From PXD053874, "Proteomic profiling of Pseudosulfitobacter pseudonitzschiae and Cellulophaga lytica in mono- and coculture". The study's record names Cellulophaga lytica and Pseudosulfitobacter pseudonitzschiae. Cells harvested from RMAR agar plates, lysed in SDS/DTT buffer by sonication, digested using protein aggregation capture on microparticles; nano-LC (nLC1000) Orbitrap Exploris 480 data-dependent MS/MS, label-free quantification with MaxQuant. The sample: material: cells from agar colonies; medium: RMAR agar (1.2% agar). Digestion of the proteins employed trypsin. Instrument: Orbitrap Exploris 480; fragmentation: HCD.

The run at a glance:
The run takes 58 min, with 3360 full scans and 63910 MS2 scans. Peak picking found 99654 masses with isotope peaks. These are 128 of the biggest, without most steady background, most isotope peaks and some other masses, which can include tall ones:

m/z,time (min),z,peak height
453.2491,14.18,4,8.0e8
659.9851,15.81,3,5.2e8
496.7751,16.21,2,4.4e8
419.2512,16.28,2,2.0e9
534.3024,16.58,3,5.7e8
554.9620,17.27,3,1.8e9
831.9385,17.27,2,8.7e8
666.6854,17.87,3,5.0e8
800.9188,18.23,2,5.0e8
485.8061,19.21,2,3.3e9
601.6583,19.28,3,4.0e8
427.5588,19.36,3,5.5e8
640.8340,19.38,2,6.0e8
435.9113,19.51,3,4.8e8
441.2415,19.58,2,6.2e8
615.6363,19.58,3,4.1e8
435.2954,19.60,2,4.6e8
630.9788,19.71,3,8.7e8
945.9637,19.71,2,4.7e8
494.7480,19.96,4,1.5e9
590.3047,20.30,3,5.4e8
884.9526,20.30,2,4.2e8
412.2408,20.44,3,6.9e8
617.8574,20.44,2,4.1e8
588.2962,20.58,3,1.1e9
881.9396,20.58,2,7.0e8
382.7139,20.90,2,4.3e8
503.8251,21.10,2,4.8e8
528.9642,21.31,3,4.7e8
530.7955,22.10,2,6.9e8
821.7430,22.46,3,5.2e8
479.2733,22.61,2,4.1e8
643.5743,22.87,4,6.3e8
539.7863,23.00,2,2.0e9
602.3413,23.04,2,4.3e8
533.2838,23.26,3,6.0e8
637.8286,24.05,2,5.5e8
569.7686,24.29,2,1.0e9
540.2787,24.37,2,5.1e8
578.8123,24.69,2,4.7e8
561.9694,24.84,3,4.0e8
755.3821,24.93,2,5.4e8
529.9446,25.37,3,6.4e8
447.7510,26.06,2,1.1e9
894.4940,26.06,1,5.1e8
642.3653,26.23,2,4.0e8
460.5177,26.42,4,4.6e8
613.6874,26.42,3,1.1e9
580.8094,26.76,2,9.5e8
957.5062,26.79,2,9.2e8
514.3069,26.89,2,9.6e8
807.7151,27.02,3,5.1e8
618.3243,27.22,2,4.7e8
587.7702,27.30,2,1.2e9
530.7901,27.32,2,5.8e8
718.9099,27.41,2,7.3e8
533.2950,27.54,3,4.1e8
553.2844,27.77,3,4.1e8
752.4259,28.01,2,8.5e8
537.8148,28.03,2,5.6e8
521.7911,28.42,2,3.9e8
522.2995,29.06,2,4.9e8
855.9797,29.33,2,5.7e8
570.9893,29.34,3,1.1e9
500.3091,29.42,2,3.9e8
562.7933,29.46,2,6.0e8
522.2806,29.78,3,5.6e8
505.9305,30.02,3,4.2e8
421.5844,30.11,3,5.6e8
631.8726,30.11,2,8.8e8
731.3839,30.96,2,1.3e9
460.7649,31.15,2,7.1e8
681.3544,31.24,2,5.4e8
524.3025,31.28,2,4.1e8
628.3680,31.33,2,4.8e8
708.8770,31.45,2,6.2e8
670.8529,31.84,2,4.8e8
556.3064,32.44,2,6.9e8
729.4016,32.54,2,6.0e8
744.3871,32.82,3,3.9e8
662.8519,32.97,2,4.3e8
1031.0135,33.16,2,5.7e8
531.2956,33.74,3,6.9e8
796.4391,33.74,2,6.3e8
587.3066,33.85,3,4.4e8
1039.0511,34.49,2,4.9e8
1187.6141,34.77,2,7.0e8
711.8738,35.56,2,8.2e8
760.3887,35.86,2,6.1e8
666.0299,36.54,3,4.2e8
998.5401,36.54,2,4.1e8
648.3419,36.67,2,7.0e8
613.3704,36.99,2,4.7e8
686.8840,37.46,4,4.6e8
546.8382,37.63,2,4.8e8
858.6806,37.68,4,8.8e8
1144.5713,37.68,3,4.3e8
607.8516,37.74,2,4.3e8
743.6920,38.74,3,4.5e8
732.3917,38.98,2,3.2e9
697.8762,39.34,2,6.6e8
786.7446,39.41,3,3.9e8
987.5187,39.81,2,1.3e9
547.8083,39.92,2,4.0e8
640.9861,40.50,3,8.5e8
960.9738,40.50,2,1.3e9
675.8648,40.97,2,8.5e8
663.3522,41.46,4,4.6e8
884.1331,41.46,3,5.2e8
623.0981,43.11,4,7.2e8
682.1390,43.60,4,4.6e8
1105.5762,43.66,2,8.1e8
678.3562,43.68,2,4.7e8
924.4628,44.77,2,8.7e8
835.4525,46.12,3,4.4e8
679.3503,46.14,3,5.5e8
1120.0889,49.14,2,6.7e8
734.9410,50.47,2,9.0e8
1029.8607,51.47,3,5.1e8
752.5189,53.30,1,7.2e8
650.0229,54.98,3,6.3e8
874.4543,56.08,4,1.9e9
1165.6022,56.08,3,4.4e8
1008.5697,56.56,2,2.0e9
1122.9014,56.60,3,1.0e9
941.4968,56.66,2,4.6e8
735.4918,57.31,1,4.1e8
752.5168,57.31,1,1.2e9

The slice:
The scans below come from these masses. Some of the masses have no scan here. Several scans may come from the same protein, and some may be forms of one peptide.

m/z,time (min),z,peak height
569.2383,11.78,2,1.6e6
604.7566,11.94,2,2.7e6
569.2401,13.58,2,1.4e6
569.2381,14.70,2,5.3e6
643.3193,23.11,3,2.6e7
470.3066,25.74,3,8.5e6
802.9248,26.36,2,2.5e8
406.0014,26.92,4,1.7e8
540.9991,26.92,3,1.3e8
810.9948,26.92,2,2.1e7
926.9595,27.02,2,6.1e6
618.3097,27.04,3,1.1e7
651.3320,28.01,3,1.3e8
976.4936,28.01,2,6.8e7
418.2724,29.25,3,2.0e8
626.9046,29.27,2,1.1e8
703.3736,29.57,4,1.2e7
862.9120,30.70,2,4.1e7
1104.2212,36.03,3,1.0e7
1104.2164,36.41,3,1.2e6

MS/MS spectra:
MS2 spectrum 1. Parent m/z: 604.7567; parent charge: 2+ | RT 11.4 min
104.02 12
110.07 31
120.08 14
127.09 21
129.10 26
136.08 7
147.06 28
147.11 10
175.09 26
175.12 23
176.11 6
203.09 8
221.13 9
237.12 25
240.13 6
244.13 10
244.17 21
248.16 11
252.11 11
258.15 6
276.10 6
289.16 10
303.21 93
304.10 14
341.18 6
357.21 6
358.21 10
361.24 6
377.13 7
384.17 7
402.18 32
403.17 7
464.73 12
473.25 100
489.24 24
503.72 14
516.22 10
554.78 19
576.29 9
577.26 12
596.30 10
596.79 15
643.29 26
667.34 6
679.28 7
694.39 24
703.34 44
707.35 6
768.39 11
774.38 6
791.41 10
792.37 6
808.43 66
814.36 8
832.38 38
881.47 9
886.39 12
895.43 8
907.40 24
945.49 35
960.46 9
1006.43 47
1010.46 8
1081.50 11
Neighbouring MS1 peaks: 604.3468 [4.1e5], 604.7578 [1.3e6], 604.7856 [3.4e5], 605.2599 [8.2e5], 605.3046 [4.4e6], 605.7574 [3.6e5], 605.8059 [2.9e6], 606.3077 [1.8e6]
Match: AMC[+71.0371]EVDAENR
P(correct): 0.90
From: Small ribosomal subunit protein uS9 (rpsI, F0RC29)
Assigned peaks:
| m/z | ion |
|---|---|
| 175.12 | y1+ |
| 289.16 | y2+ |
| 489.24 | y4+ |
| 703.34 | y6+ |
| 832.38 | y7+ |
| 1006.43 | y8+ |
| 503.72 | y8++ |
| 203.09 | b2+ |
| 377.13 | b3+ |
| 175.09 | a2+ |
| 403.17 | C[+71.0371]EV internal |
Apparently also in the isolation window: TYHNYLDKR [z=2] - y2+ 303.21, b3+ 402.18, b4+ 516.22, b5+ 679.28, y5+ 694.39, b6+ 792.37, y6+ 808.43, b7+ 907.40, y7+ 945.49

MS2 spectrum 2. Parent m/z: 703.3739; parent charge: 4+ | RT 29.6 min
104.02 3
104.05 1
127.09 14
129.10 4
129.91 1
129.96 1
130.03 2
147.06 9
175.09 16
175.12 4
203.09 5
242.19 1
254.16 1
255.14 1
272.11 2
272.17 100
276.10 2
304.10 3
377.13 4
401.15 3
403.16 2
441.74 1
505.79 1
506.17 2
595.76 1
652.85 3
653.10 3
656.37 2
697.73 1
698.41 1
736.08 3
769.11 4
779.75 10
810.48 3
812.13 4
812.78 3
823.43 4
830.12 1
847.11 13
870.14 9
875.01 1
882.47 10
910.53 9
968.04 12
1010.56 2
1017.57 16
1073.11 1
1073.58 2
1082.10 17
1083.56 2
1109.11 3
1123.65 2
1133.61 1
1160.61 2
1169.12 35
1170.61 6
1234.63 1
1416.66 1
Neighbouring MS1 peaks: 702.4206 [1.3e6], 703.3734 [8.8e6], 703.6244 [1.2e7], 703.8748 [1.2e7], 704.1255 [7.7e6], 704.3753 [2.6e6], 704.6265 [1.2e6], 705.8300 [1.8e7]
Compared with scan 1, this peptide measures about 1601.97 Da heavier. Shared peaks include scan 1's b2+, b3+ and y1+.
Match: AMC[+71.0371]EVDAENRLILKPEGLLTRDPR
P(correct): 0.90
From: Small ribosomal subunit protein uS9 (rpsI, F0RC29)
Assigned peaks:
| m/z | ion |
|---|---|
| 175.12 | y1+ |
| 272.17 | y2+ |
| 697.73 | y18+++ |
| 736.08 | y19+++ |
| 769.11 | y20+++ |
| 812.13 | y21+++ |
| 870.14 | y22+++ |
| 652.85 | y22++++ |
| 203.09 | b2+ |
| 377.13 | b3+ |
| 506.17 | b4+ |
| 595.76 | b10++ |
| 1416.66 | b12+ |
| 847.11 | b22+++ |
| 254.16 | y2-H2O+ |
| 255.14 | y2-NH3+ |
| 175.09 | a2+ |
| 242.19 | LK internal |
| 276.10 | C[+71.0371]E-CO internal |
| 304.10 | C[+71.0371]E internal |
| 403.16 | C[+71.0371]EV internal |
| 104.05 | Imm-M |
| 653.10 | y22++++ M+1 |

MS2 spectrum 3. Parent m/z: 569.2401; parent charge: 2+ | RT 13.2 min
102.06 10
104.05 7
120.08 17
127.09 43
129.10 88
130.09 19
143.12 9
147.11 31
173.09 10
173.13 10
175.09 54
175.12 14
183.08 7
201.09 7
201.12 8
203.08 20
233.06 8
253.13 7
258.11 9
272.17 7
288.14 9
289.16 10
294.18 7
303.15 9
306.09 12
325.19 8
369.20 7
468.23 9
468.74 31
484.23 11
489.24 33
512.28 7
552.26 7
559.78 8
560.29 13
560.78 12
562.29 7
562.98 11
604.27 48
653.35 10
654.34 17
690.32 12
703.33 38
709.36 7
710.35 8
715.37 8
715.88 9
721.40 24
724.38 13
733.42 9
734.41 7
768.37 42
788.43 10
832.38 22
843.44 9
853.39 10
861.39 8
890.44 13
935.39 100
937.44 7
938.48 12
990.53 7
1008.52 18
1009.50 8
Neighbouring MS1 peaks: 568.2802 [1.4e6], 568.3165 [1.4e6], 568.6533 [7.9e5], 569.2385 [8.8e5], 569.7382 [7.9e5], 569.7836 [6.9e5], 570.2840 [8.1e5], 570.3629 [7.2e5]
Compared with scan 1, this peptide measures about 71.03 Da lighter. Shared peaks include that scan's b2+, y1+, y2+, y4+, y6+ and y7+. Shifted by that mass: that scan's b3+ to 306.09, y8+ to 935.39.
Match: AMCEVDAENR
P(correct): 0.90
From: Small ribosomal subunit protein uS9 (rpsI, F0RC29)
Assigned peaks:
| m/z | ion |
|---|---|
| 175.12 | y1+ |
| 289.16 | y2+ |
| 489.24 | y4+ |
| 604.27 | y5+ |
| 703.33 | y6+ |
| 832.38 | y7+ |
| 935.39 | y8+ |
| 203.08 | b2+ |
| 306.09 | b3+ |
| 175.09 | a2+ |
| 102.06 | Imm-E |
| 104.05 | Imm-M |

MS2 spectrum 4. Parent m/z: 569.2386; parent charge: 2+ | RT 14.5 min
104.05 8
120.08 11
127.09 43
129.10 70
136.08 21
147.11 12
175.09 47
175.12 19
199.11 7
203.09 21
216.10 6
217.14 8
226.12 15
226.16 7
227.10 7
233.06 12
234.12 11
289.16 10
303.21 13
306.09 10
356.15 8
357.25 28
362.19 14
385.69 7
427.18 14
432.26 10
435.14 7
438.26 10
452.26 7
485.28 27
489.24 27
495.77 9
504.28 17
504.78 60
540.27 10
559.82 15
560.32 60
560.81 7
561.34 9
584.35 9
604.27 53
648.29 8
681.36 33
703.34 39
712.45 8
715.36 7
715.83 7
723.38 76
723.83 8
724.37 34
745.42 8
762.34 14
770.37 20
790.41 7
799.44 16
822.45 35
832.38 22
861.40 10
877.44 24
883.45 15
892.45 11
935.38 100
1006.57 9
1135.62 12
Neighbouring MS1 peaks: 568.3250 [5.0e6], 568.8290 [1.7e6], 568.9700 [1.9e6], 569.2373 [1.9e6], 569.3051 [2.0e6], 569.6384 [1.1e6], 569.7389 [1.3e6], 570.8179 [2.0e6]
Same precursor as scan 3. Shared peaks include that scan's b2+, b3+, y1+, y2+, y4+, y5+, y6+ and y7+.
Match: AMCEVDAENR
P(correct): 0.90
From: Small ribosomal subunit protein uS9 (rpsI, F0RC29)
Assigned peaks:
| m/z | ion |
|---|---|
| 175.12 | y1+ |
| 289.16 | y2+ |
| 489.24 | y4+ |
| 604.27 | y5+ |
| 703.34 | y6+ |
| 832.38 | y7+ |
| 203.09 | b2+ |
| 306.09 | b3+ |
| 435.14 | b4+ |
| 175.09 | a2+ |
| 104.05 | Imm-M |

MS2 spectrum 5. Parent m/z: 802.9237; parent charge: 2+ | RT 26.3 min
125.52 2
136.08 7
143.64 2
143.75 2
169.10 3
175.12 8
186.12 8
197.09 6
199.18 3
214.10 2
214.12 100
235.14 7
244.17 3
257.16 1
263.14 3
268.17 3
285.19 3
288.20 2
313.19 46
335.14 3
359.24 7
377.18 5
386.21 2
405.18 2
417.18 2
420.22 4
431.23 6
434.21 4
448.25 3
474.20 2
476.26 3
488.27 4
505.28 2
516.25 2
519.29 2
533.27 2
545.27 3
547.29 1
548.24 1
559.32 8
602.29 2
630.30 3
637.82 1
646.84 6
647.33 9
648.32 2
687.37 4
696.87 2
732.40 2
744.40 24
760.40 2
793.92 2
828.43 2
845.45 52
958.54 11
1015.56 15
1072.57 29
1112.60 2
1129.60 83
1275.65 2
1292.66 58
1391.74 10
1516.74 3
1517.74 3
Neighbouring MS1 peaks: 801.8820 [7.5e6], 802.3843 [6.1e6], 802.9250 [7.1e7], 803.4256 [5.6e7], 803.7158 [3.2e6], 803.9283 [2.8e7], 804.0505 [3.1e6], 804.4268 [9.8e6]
Match: VNVYGGGITGQAEAIR
P(correct): 0.99
From: Small ribosomal subunit protein uS9 (rpsI, F0RC29)
Assigned peaks:
| m/z | ion |
|---|---|
| 175.12 | y1+ |
| 288.20 | y2+ |
| 359.24 | y3+ |
| 559.32 | y5+ |
| 687.37 | y6+ |
| 744.40 | y7+ |
| 845.45 | y8+ |
| 958.54 | y9+ |
| 1015.56 | y10+ |
| 1072.57 | y11+ |
| 1129.60 | y12+ |
| 1292.66 | y13+ |
| 646.84 | y13++ |
| 1391.74 | y14+ |
| 214.12 | b2+ |
| 313.19 | b3+ |
| 476.26 | b4+ |
| 533.27 | b5+ |
| 760.40 | b8+ |
| 828.43 | y8-NH3+ |
| 1275.65 | y13-NH3+ |
| 197.09 | b2-NH3+ |
| 516.25 | b5-NH3+ |
| 186.12 | a2+ |
| 285.19 | a3+ |
| 448.25 | a4+ |
| 505.28 | a5+ |
| 732.40 | a8+ |
| 793.92 | p-H2O++ |
| 235.14 | VY-CO internal |
| 263.14 | VY internal |
| 335.14 | YGGG internal |
| 377.18 | NVY internal |
| 434.21 | NVYG internal |
| 136.08 | Imm-Y |

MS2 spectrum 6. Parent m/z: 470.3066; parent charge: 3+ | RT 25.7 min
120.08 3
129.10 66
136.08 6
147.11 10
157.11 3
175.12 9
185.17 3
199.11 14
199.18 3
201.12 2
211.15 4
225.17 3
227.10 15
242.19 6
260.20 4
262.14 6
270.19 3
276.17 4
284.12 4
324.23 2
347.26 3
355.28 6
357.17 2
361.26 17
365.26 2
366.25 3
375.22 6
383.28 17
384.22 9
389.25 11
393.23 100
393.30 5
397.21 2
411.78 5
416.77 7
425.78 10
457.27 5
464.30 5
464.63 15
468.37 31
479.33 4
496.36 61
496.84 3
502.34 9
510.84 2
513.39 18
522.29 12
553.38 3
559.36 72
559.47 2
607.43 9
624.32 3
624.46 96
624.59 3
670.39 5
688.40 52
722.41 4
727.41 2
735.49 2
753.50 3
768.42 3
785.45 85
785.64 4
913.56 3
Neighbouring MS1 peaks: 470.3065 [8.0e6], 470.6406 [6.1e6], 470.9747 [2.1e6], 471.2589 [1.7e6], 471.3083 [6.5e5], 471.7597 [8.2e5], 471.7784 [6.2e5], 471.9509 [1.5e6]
Match: RLILKPEGLLTR
P(correct): 0.99
From: Small ribosomal subunit protein uS9 (rpsI, F0RC29)
Assigned peaks:
| m/z | ion |
|---|---|
| 175.12 | y1+ |
| 276.17 | y2+ |
| 389.25 | y3+ |
| 502.34 | y4+ |
| 559.36 | y5+ |
| 688.40 | y6+ |
| 785.45 | y7+ |
| 393.23 | y7++ |
| 913.56 | y8+ |
| 457.27 | y8++ |
| 270.19 | b2+ |
| 383.28 | b3+ |
| 496.36 | b4+ |
| 624.46 | b5+ |
| 361.26 | b6++ |
| 425.78 | b7++ |
| 510.84 | b9++ |
| 157.11 | y1-H2O+ |
| 670.39 | y6-H2O+ |
| 768.42 | y7-NH3+ |
| 384.22 | y7-H2O++ |
| 365.26 | b3-H2O+ |
| 366.25 | b3-NH3+ |
| 479.33 | b4-NH3+ |
| 607.43 | b5-NH3+ |
| 416.77 | b7-H2O++ |
| 355.28 | a3+ |
| 468.37 | a4+ |
| 464.30 | p-H2O+++ |
| 464.63 | p-NH3+++ |
| 199.11 | PE-CO internal |
| 227.10 | PE internal |
| 242.19 | LK internal |
| 284.12 | PEG internal |
| 397.21 | PEGL internal |

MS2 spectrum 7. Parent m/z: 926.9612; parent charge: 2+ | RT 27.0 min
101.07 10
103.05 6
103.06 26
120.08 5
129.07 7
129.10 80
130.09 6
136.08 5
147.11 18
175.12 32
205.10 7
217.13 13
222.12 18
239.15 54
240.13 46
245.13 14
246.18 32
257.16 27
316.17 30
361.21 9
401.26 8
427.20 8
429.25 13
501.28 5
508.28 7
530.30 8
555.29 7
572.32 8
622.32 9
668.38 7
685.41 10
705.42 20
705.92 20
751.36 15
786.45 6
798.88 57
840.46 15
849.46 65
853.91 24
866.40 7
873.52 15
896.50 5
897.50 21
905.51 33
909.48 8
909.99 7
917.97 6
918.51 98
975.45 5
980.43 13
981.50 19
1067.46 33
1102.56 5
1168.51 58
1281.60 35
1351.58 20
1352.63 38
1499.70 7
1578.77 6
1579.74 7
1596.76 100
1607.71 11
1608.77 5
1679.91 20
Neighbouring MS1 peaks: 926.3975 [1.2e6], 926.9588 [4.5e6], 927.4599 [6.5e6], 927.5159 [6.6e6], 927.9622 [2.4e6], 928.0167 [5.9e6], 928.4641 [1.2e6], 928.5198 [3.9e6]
Match: KQPFALTSNDENFDVK
P(correct): 0.99
From: Small ribosomal subunit protein uS9 (rpsI, F0RC29)
Assigned peaks:
| m/z | ion |
|---|---|
| 147.11 | y1+ |
| 246.18 | y2+ |
| 361.21 | y3+ |
| 508.28 | y4+ |
| 622.32 | y5+ |
| 751.36 | y6+ |
| 866.40 | y7+ |
| 980.43 | y8+ |
| 1067.46 | y9+ |
| 1168.51 | y10+ |
| 1281.60 | y11+ |
| 1352.63 | y12+ |
| 1499.70 | y13+ |
| 1596.76 | y14+ |
| 798.88 | y14++ |
| 257.16 | b2+ |
| 501.28 | b4+ |
| 572.32 | b5+ |
| 685.41 | b6+ |
| 786.45 | b7+ |
| 1102.56 | b10+ |
| 853.91 | b15++ |
| 129.10 | y1-H2O+ |
| 130.09 | y1-NH3+ |
| 1579.74 | y14-NH3+ |
| 239.15 | b2-H2O+ |
| 240.13 | b2-NH3+ |
| 555.29 | b5-NH3+ |
| 668.38 | b6-NH3+ |
| 217.13 | PF-CO internal |
| 245.13 | PF internal |
| 316.17 | PFA internal |
| 429.25 | PFAL internal |
| 530.30 | PFALT internal |
| 101.07 | Imm-Q |
| 120.08 | Imm-F |

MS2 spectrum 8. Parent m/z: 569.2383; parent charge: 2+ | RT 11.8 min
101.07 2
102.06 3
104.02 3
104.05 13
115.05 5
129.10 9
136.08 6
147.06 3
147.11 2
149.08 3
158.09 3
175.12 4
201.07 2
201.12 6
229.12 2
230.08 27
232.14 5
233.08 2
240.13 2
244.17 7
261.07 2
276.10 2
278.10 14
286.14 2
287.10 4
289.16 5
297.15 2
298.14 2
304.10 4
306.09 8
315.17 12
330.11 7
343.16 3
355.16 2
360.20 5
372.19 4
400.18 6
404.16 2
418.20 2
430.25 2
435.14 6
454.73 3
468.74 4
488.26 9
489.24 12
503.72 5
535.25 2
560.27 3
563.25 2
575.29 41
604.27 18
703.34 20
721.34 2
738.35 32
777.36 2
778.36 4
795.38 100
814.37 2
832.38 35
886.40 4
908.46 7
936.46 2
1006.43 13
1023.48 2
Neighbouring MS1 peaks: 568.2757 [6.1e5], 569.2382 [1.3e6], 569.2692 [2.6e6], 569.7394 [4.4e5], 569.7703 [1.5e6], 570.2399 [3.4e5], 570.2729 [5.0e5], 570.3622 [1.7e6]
Compared with scan 1, this peptide measures about 71.04 Da lighter. Shared peaks include that scan's y1+, y2+, y4+, y6+, y7+, y8+ and y8++. Shifted by that mass: scan 1's b3+ to 306.09 (b2+ here).
Match: MC[+71.0371]EVDAENR
P(correct): 0.90
From: Small ribosomal subunit protein uS9 (rpsI, F0RC29)
Assigned peaks:
| m/z | ion |
|---|---|
| 175.12 | y1+ |
| 289.16 | y2+ |
| 418.20 | y3+ |
| 489.24 | y4+ |
| 604.27 | y5+ |
| 703.34 | y6+ |
| 832.38 | y7+ |
| 1006.43 | y8+ |
| 503.72 | y8++ |
| 306.09 | b2+ |
| 435.14 | b3+ |
| 158.09 | y1-NH3+ |
| 343.16 | y6-H2O++ |
| 814.37 | y7-H2O+ |
| 278.10 | a2+ |
| 286.14 | VDA internal |
| 102.06 | Imm-E |
| 104.05 | Imm-M |

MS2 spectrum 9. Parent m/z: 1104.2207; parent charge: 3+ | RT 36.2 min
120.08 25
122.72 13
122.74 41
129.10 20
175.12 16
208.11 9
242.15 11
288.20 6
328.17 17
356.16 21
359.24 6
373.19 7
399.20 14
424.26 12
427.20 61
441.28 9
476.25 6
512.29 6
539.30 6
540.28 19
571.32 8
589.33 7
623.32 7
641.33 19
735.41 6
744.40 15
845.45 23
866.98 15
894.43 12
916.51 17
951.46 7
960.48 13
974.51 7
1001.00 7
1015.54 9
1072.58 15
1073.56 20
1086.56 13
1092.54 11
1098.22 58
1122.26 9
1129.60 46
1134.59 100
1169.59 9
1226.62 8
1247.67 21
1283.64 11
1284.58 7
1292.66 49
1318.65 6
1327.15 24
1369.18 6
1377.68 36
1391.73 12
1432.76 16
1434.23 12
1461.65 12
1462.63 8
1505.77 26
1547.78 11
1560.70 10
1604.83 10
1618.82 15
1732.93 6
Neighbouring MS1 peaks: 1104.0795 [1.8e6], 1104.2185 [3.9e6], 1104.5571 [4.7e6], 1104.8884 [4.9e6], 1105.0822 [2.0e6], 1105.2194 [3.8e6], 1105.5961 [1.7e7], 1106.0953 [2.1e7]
Relative to scan 5, this peptide measures about 1705.81 Da heavier. Shared peaks include that scan's y3+, y7+, y8+, y10+, y11+, y12+, y13+ and y14+.
Match: QPFALTSNDENFDVKVNVYGGGITGQAEAIR
P(correct): 0.99
From: Small ribosomal subunit protein uS9 (rpsI, F0RC29)
Assigned peaks:
| m/z | ion |
|---|---|
| 175.12 | y1+ |
| 288.20 | y2+ |
| 359.24 | y3+ |
| 744.40 | y7+ |
| 845.45 | y8+ |
| 1015.54 | y10+ |
| 1072.58 | y11+ |
| 1129.60 | y12+ |
| 1292.66 | y13+ |
| 1391.73 | y14+ |
| 1505.77 | y15+ |
| 1604.83 | y16+ |
| 1732.93 | y17+ |
| 866.98 | y17++ |
| 916.51 | y18++ |
| 1226.62 | y23++ |
| 1283.64 | y24++ |
| 1327.15 | y25++ |
| 1377.68 | y26++ |
| 1434.23 | y27++ |
| 373.19 | b3+ |
| 1318.65 | y25-NH3++ |
| 1369.18 | y26-NH3++ |
| 208.11 | b2-H2O+ |
| 356.16 | b3-NH3+ |
| 427.20 | b4-NH3+ |
| 539.30 | b5-H2O+ |
| 540.28 | b5-NH3+ |
| 641.33 | b6-NH3+ |
| 1461.65 | b13-H2O+ |
| 1462.63 | b13-NH3+ |
| 1560.70 | b14-H2O+ |
| 894.43 | b16-H2O++ |
| 951.46 | b17-H2O++ |
| 1001.00 | b18-H2O++ |
| 1098.22 | p-H2O+++ |
| 441.28 | VKVN internal |
| 476.25 | VNVY internal |
| 120.08 | Imm-F |

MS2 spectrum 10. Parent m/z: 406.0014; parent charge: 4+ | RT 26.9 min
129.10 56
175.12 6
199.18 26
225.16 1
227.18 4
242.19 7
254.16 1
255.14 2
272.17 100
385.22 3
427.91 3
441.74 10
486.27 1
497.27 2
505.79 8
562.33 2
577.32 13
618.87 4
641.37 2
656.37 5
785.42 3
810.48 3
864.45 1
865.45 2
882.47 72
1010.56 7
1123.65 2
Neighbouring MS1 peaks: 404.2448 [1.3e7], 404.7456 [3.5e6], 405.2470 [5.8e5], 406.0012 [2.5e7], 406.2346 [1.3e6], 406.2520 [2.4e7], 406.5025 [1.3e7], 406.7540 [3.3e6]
Compared with scan 2, the neutral mass is about 1189.49 Da lighter. The peaks in common include scan 2's y1+ and y2+. Shifted by that mass: that scan's b12+ to 227.18 (b2+ here).
Match: LILKPEGLLTRDPR
P(correct): 0.90
From: Small ribosomal subunit protein uS9 (rpsI, F0RC29)
Assigned peaks:
| m/z | ion |
|---|---|
| 175.12 | y1+ |
| 272.17 | y2+ |
| 577.32 | y10++ |
| 385.22 | y10+++ |
| 641.37 | y11++ |
| 427.91 | y11+++ |
| 227.18 | b2+ |
| 254.16 | y2-H2O+ |
| 255.14 | y2-NH3+ |
| 199.18 | a2+ |
| 242.19 | LK internal |
| 486.27 | LTRD internal |

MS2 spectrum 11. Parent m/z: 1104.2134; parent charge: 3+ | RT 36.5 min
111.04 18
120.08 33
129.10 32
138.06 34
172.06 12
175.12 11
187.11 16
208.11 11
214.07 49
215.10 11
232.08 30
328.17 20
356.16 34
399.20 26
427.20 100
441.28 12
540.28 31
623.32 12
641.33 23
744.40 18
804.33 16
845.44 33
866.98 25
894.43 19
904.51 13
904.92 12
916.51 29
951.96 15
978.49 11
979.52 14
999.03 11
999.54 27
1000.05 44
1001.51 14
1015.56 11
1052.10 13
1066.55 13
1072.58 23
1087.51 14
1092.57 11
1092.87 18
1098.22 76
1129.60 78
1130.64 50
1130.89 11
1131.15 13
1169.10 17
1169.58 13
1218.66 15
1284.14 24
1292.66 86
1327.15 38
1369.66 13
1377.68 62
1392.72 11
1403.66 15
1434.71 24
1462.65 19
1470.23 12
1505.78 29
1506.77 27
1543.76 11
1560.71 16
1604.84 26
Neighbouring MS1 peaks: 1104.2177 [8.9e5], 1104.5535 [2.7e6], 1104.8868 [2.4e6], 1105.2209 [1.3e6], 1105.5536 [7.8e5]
Same precursor as scan 9 and at about the same time. Shared peaks include scan 9's y12+, y13+, y15+, y16+, y17++, y18++, y25++ and y26++.
Match: QPFALTSNDENFDVKVNVYGGGITGQAEAIR
P(correct): 0.90
From: Small ribosomal subunit protein uS9 (rpsI, F0RC29)
Assigned peaks:
| m/z | ion |
|---|---|
| 175.12 | y1+ |
| 744.40 | y7+ |
| 845.44 | y8+ |
| 1015.56 | y10+ |
| 1072.58 | y11+ |
| 1129.60 | y12+ |
| 1292.66 | y13+ |
| 1505.78 | y15+ |
| 1604.84 | y16+ |
| 866.98 | y17++ |
| 916.51 | y18++ |
| 1169.10 | y22++ |
| 1327.15 | y25++ |
| 1377.68 | y26++ |
| 1284.14 | b24++ |
| 208.11 | b2-H2O+ |
| 356.16 | b3-NH3+ |
| 427.20 | b4-NH3+ |
| 540.28 | b5-NH3+ |
| 641.33 | b6-NH3+ |
| 1462.65 | b13-NH3+ |
| 1560.71 | b14-H2O+ |
| 894.43 | b16-H2O++ |
| 951.96 | b17-NH3++ |
| 1001.51 | b18-NH3++ |
| 1403.66 | b27-NH3++ |
| 1098.22 | p-H2O+++ |
| 187.11 | DV-CO internal |
| 215.10 | DV internal |
| 441.28 | VKVN internal |
| 120.08 | Imm-F |

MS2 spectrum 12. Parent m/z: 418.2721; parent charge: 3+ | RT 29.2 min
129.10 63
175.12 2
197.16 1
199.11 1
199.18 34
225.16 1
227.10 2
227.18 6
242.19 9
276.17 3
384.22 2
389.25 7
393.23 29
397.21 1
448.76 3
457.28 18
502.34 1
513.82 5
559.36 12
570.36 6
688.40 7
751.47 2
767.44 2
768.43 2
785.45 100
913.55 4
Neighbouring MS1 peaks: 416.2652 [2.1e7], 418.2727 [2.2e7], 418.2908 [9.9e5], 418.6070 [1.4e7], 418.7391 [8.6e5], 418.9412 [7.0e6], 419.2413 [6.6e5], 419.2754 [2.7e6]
Against scan 6, the neutral mass is about 156.10 Da lighter. Recurring here: scan 6's y3+, y4+, y5+, y6+, y7+, y7++, y8+ and y8++. Shifted by that mass: scan 6's b3+ to 227.18 (b2+ here).
Match: LILKPEGLLTR
P(correct): 0.99
From: Small ribosomal subunit protein uS9 (rpsI, F0RC29)
Assigned peaks:
| m/z | ion |
|---|---|
| 175.12 | y1+ |
| 276.17 | y2+ |
| 389.25 | y3+ |
| 502.34 | y4+ |
| 559.36 | y5+ |
| 688.40 | y6+ |
| 785.45 | y7+ |
| 393.23 | y7++ |
| 913.55 | y8+ |
| 457.28 | y8++ |
| 513.82 | y9++ |
| 570.36 | y10++ |
| 227.18 | b2+ |
| 751.47 | b7+ |
| 767.44 | y7-H2O+ |
| 768.43 | y7-NH3+ |
| 384.22 | y7-H2O++ |
| 448.76 | y8-NH3++ |
| 199.18 | a2+ |
| 199.11 | PE-CO internal |
| 227.10 | PE internal |
| 242.19 | LK internal |
| 397.21 | PEGL internal |

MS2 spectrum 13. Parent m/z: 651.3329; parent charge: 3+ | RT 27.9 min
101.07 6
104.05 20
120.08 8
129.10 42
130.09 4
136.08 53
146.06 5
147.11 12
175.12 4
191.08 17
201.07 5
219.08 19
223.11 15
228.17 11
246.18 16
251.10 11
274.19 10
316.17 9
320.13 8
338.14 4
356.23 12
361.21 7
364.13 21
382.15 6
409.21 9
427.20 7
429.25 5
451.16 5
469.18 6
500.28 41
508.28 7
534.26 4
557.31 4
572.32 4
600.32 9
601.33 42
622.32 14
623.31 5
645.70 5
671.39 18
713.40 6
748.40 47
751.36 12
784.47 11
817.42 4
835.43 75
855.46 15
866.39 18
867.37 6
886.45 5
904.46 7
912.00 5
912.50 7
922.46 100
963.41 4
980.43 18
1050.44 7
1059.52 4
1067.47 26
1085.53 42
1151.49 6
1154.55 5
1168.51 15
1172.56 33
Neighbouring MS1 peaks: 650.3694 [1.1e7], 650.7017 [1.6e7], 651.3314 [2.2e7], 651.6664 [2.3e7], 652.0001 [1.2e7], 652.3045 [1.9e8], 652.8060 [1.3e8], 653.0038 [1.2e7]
Relative to scan 7, the neutral mass is about 99.07 Da heavier. The peaks in common include scan 7's y3+, y4+, y5+, y6+, y7+, y8+, y9+ and y10+. Shifted by that mass: that scan's b2+ to 356.23 (b3+ here), b5+ to 671.39 (b6+ here), b6+ to 784.47 (b7+ here).
Match: VKQPFALTSNDENFDVK
P(correct): 0.99
From: Small ribosomal subunit protein uS9 (rpsI, F0RC29)
Assigned peaks:
| m/z | ion |
|---|---|
| 147.11 | y1+ |
| 246.18 | y2+ |
| 361.21 | y3+ |
| 508.28 | y4+ |
| 622.32 | y5+ |
| 751.36 | y6+ |
| 866.39 | y7+ |
| 980.43 | y8+ |
| 1067.47 | y9+ |
| 1168.51 | y10+ |
| 228.17 | b2+ |
| 356.23 | b3+ |
| 671.39 | b6+ |
| 784.47 | b7+ |
| 129.10 | y1-H2O+ |
| 130.09 | y1-NH3+ |
| 963.41 | y8-NH3+ |
| 1050.44 | y9-NH3+ |
| 1151.49 | y10-NH3+ |
| 316.17 | PFA internal |
| 429.25 | PFAL internal |
| 101.07 | Imm-Q |
| 120.08 | Imm-F |
Apparently also in the isolation window: MSYSSFTPEVR [z=2] - y1+ 175.12, b2+ 219.08, y2+ 274.19, b3+ 382.15, b4+ 469.18, y4+ 500.28, y5+ 601.33, y6+ 748.40, y7+ 835.43, y8+ 922.46, y9+ 1085.53, y10+ 1172.56

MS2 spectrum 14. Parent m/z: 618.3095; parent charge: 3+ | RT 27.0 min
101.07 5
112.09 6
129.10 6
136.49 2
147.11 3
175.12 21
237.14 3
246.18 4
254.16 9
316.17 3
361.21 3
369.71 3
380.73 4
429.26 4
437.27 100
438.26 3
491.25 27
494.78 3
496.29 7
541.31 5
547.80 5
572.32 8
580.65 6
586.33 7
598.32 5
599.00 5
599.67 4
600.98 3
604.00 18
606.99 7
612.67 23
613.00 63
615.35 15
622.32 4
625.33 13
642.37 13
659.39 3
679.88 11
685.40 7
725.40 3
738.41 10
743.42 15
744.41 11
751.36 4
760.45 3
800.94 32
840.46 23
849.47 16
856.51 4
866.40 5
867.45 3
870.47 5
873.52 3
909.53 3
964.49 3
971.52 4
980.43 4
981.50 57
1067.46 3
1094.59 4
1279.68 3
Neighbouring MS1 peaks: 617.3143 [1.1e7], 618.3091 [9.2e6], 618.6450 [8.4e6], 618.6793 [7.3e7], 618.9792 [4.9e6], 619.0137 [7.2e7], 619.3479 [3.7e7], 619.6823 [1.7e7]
The same neutral mass as scan 7, at another charge and at about the same time. Recurring here: scan 7's y1+, y2+, y3+, y5+, y6+, y7+, y8+ and y9+.
Match: KQPFALTSNDENFDVK
P(correct): 0.90
From: Small ribosomal subunit protein uS9 (rpsI, F0RC29)
Assigned peaks:
| m/z | ion |
|---|---|
| 147.11 | y1+ |
| 246.18 | y2+ |
| 361.21 | y3+ |
| 622.32 | y5+ |
| 751.36 | y6+ |
| 866.40 | y7+ |
| 980.43 | y8+ |
| 1067.46 | y9+ |
| 572.32 | b5+ |
| 685.40 | b6+ |
| 129.10 | y1-H2O+ |
| 491.25 | y4-NH3+ |
| 101.07 | Imm-Q |

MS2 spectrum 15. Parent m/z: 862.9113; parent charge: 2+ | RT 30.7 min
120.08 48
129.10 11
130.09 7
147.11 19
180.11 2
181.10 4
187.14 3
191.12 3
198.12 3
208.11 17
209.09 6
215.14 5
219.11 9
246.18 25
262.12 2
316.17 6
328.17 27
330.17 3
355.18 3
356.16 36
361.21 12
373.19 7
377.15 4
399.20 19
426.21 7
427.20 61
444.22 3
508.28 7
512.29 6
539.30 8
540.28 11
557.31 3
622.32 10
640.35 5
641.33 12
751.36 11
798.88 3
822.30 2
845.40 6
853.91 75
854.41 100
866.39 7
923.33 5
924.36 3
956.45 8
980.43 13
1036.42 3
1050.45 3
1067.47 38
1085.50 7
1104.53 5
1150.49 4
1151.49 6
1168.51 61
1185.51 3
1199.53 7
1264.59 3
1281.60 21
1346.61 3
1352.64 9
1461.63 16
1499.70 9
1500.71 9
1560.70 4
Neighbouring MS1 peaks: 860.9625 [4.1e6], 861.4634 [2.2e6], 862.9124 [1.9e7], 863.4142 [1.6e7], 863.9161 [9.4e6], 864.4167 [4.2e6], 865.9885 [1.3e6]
Against scan 14, the neutral mass is about 128.10 Da lighter. Shared peaks include that scan's y1+, y2+, y3+, y5+, y6+, y7+, y8+ and y9+. Shifted by that mass: that scan's b5+ to 444.22 (b4+ here), b6+ to 557.31 (b5+ here).
Match: QPFALTSNDENFDVK
P(correct): 0.99
From: Small ribosomal subunit protein uS9 (rpsI, F0RC29)
Assigned peaks:
| m/z | ion |
|---|---|
| 147.11 | y1+ |
| 246.18 | y2+ |
| 361.21 | y3+ |
| 508.28 | y4+ |
| 622.32 | y5+ |
| 751.36 | y6+ |
| 866.39 | y7+ |
| 980.43 | y8+ |
| 1067.47 | y9+ |
| 1168.51 | y10+ |
| 1281.60 | y11+ |
| 1352.64 | y12+ |
| 1499.70 | y13+ |
| 798.88 | y14++ |
| 373.19 | b3+ |
| 444.22 | b4+ |
| 557.31 | b5+ |
| 129.10 | y1-H2O+ |
| 130.09 | y1-NH3+ |
| 1050.45 | y9-NH3+ |
| 1151.49 | y10-NH3+ |
| 208.11 | b2-H2O+ |
| 209.09 | b2-NH3+ |
| 355.18 | b3-H2O+ |
| 356.16 | b3-NH3+ |
| 426.21 | b4-H2O+ |
| 427.20 | b4-NH3+ |
| 539.30 | b5-H2O+ |
| 540.28 | b5-NH3+ |
| 640.35 | b6-H2O+ |
| 641.33 | b6-NH3+ |
| 956.45 | b9-H2O+ |
| 1085.50 | b10-H2O+ |
| 1199.53 | b11-H2O+ |
| 1346.61 | b12-H2O+ |
| 1461.63 | b13-H2O+ |
| 1560.70 | b14-H2O+ |
| 198.12 | a2+ |
| 853.91 | p-H2O++ |
| 187.14 | LT-CO internal |
| 191.12 | FA-CO internal |
| 215.14 | LT internal |
| 219.11 | FA internal |
| 262.12 | NF internal |
| 316.17 | PFA internal |
| 377.15 | NFD internal |
| 120.08 | Imm-F |
| 854.41 | p-H2O++ M+1 |
| 1500.71 | y13+ M+1 |

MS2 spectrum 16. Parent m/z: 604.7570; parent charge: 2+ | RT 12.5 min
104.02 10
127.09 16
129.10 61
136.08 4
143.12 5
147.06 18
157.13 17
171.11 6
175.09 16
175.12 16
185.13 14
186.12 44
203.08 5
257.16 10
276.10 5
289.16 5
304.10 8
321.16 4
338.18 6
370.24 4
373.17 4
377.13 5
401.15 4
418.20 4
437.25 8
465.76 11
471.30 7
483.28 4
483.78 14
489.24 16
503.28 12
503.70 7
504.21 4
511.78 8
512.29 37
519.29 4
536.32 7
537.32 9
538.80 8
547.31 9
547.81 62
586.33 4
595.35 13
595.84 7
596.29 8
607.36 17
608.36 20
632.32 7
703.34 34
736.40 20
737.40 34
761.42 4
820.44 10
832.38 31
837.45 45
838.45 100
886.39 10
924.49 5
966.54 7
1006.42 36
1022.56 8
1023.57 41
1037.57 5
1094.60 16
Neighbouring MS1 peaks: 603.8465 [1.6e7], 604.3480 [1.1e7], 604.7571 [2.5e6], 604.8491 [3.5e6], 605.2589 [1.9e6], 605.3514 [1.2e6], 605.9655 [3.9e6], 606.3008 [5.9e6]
The same precursor as scan 1. Recurring here: that scan's b2+, b3+, y1+, y2+, y4+, y6+, y7+ and y8+.
Match: AMC[+71.0371]EVDAENR
P(correct): 0.90
From: Small ribosomal subunit protein uS9 (rpsI, F0RC29)
Assigned peaks:
| m/z | ion |
|---|---|
| 175.12 | y1+ |
| 289.16 | y2+ |
| 418.20 | y3+ |
| 489.24 | y4+ |
| 703.34 | y6+ |
| 832.38 | y7+ |
| 1006.42 | y8+ |
| 203.08 | b2+ |
| 377.13 | b3+ |
| 175.09 | a2+ |

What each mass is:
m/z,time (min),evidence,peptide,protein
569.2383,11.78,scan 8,MC[+71.0371]EVDAENR,rpsI
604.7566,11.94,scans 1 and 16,AMC[+71.0371]EVDAENR,rpsI
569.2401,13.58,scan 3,AMCEVDAENR,rpsI
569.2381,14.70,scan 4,AMCEVDAENR,rpsI
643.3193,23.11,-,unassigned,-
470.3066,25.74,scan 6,RLILKPEGLLTR,rpsI
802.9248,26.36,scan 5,VNVYGGGITGQAEAIR,rpsI
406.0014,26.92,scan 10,LILKPEGLLTRDPR,rpsI
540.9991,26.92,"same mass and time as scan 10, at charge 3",LILKPEGLLTRDPR,rpsI
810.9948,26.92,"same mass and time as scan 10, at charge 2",LILKPEGLLTRDPR,rpsI
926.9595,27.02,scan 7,KQPFALTSNDENFDVK,rpsI
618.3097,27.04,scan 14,KQPFALTSNDENFDVK,rpsI
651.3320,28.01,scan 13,VKQPFALTSNDENFDVK,rpsI
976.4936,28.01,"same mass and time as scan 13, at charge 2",VKQPFALTSNDENFDVK,rpsI
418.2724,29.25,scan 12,LILKPEGLLTR,rpsI
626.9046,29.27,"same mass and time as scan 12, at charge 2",LILKPEGLLTR,rpsI
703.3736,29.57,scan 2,AMC[+71.0371]EVDAENRLILKPEGLLTRDPR,rpsI
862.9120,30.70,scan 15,QPFALTSNDENFDVK,rpsI
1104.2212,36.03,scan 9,QPFALTSNDENFDVKVNVYGGGITGQAEAIR,rpsI
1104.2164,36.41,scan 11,QPFALTSNDENFDVKVNVYGGGITGQAEAIR,rpsI

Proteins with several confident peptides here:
- Scans 1, 2, 3, 4, 5, 6, 7, 8, 9, 10, 11, 12, 13, 14, 15 and 16: 11 peptides of Small ribosomal subunit protein uS9 (rpsI, F0RC29). These scans cover residues 46-78 and 84-107 of its 128 residues.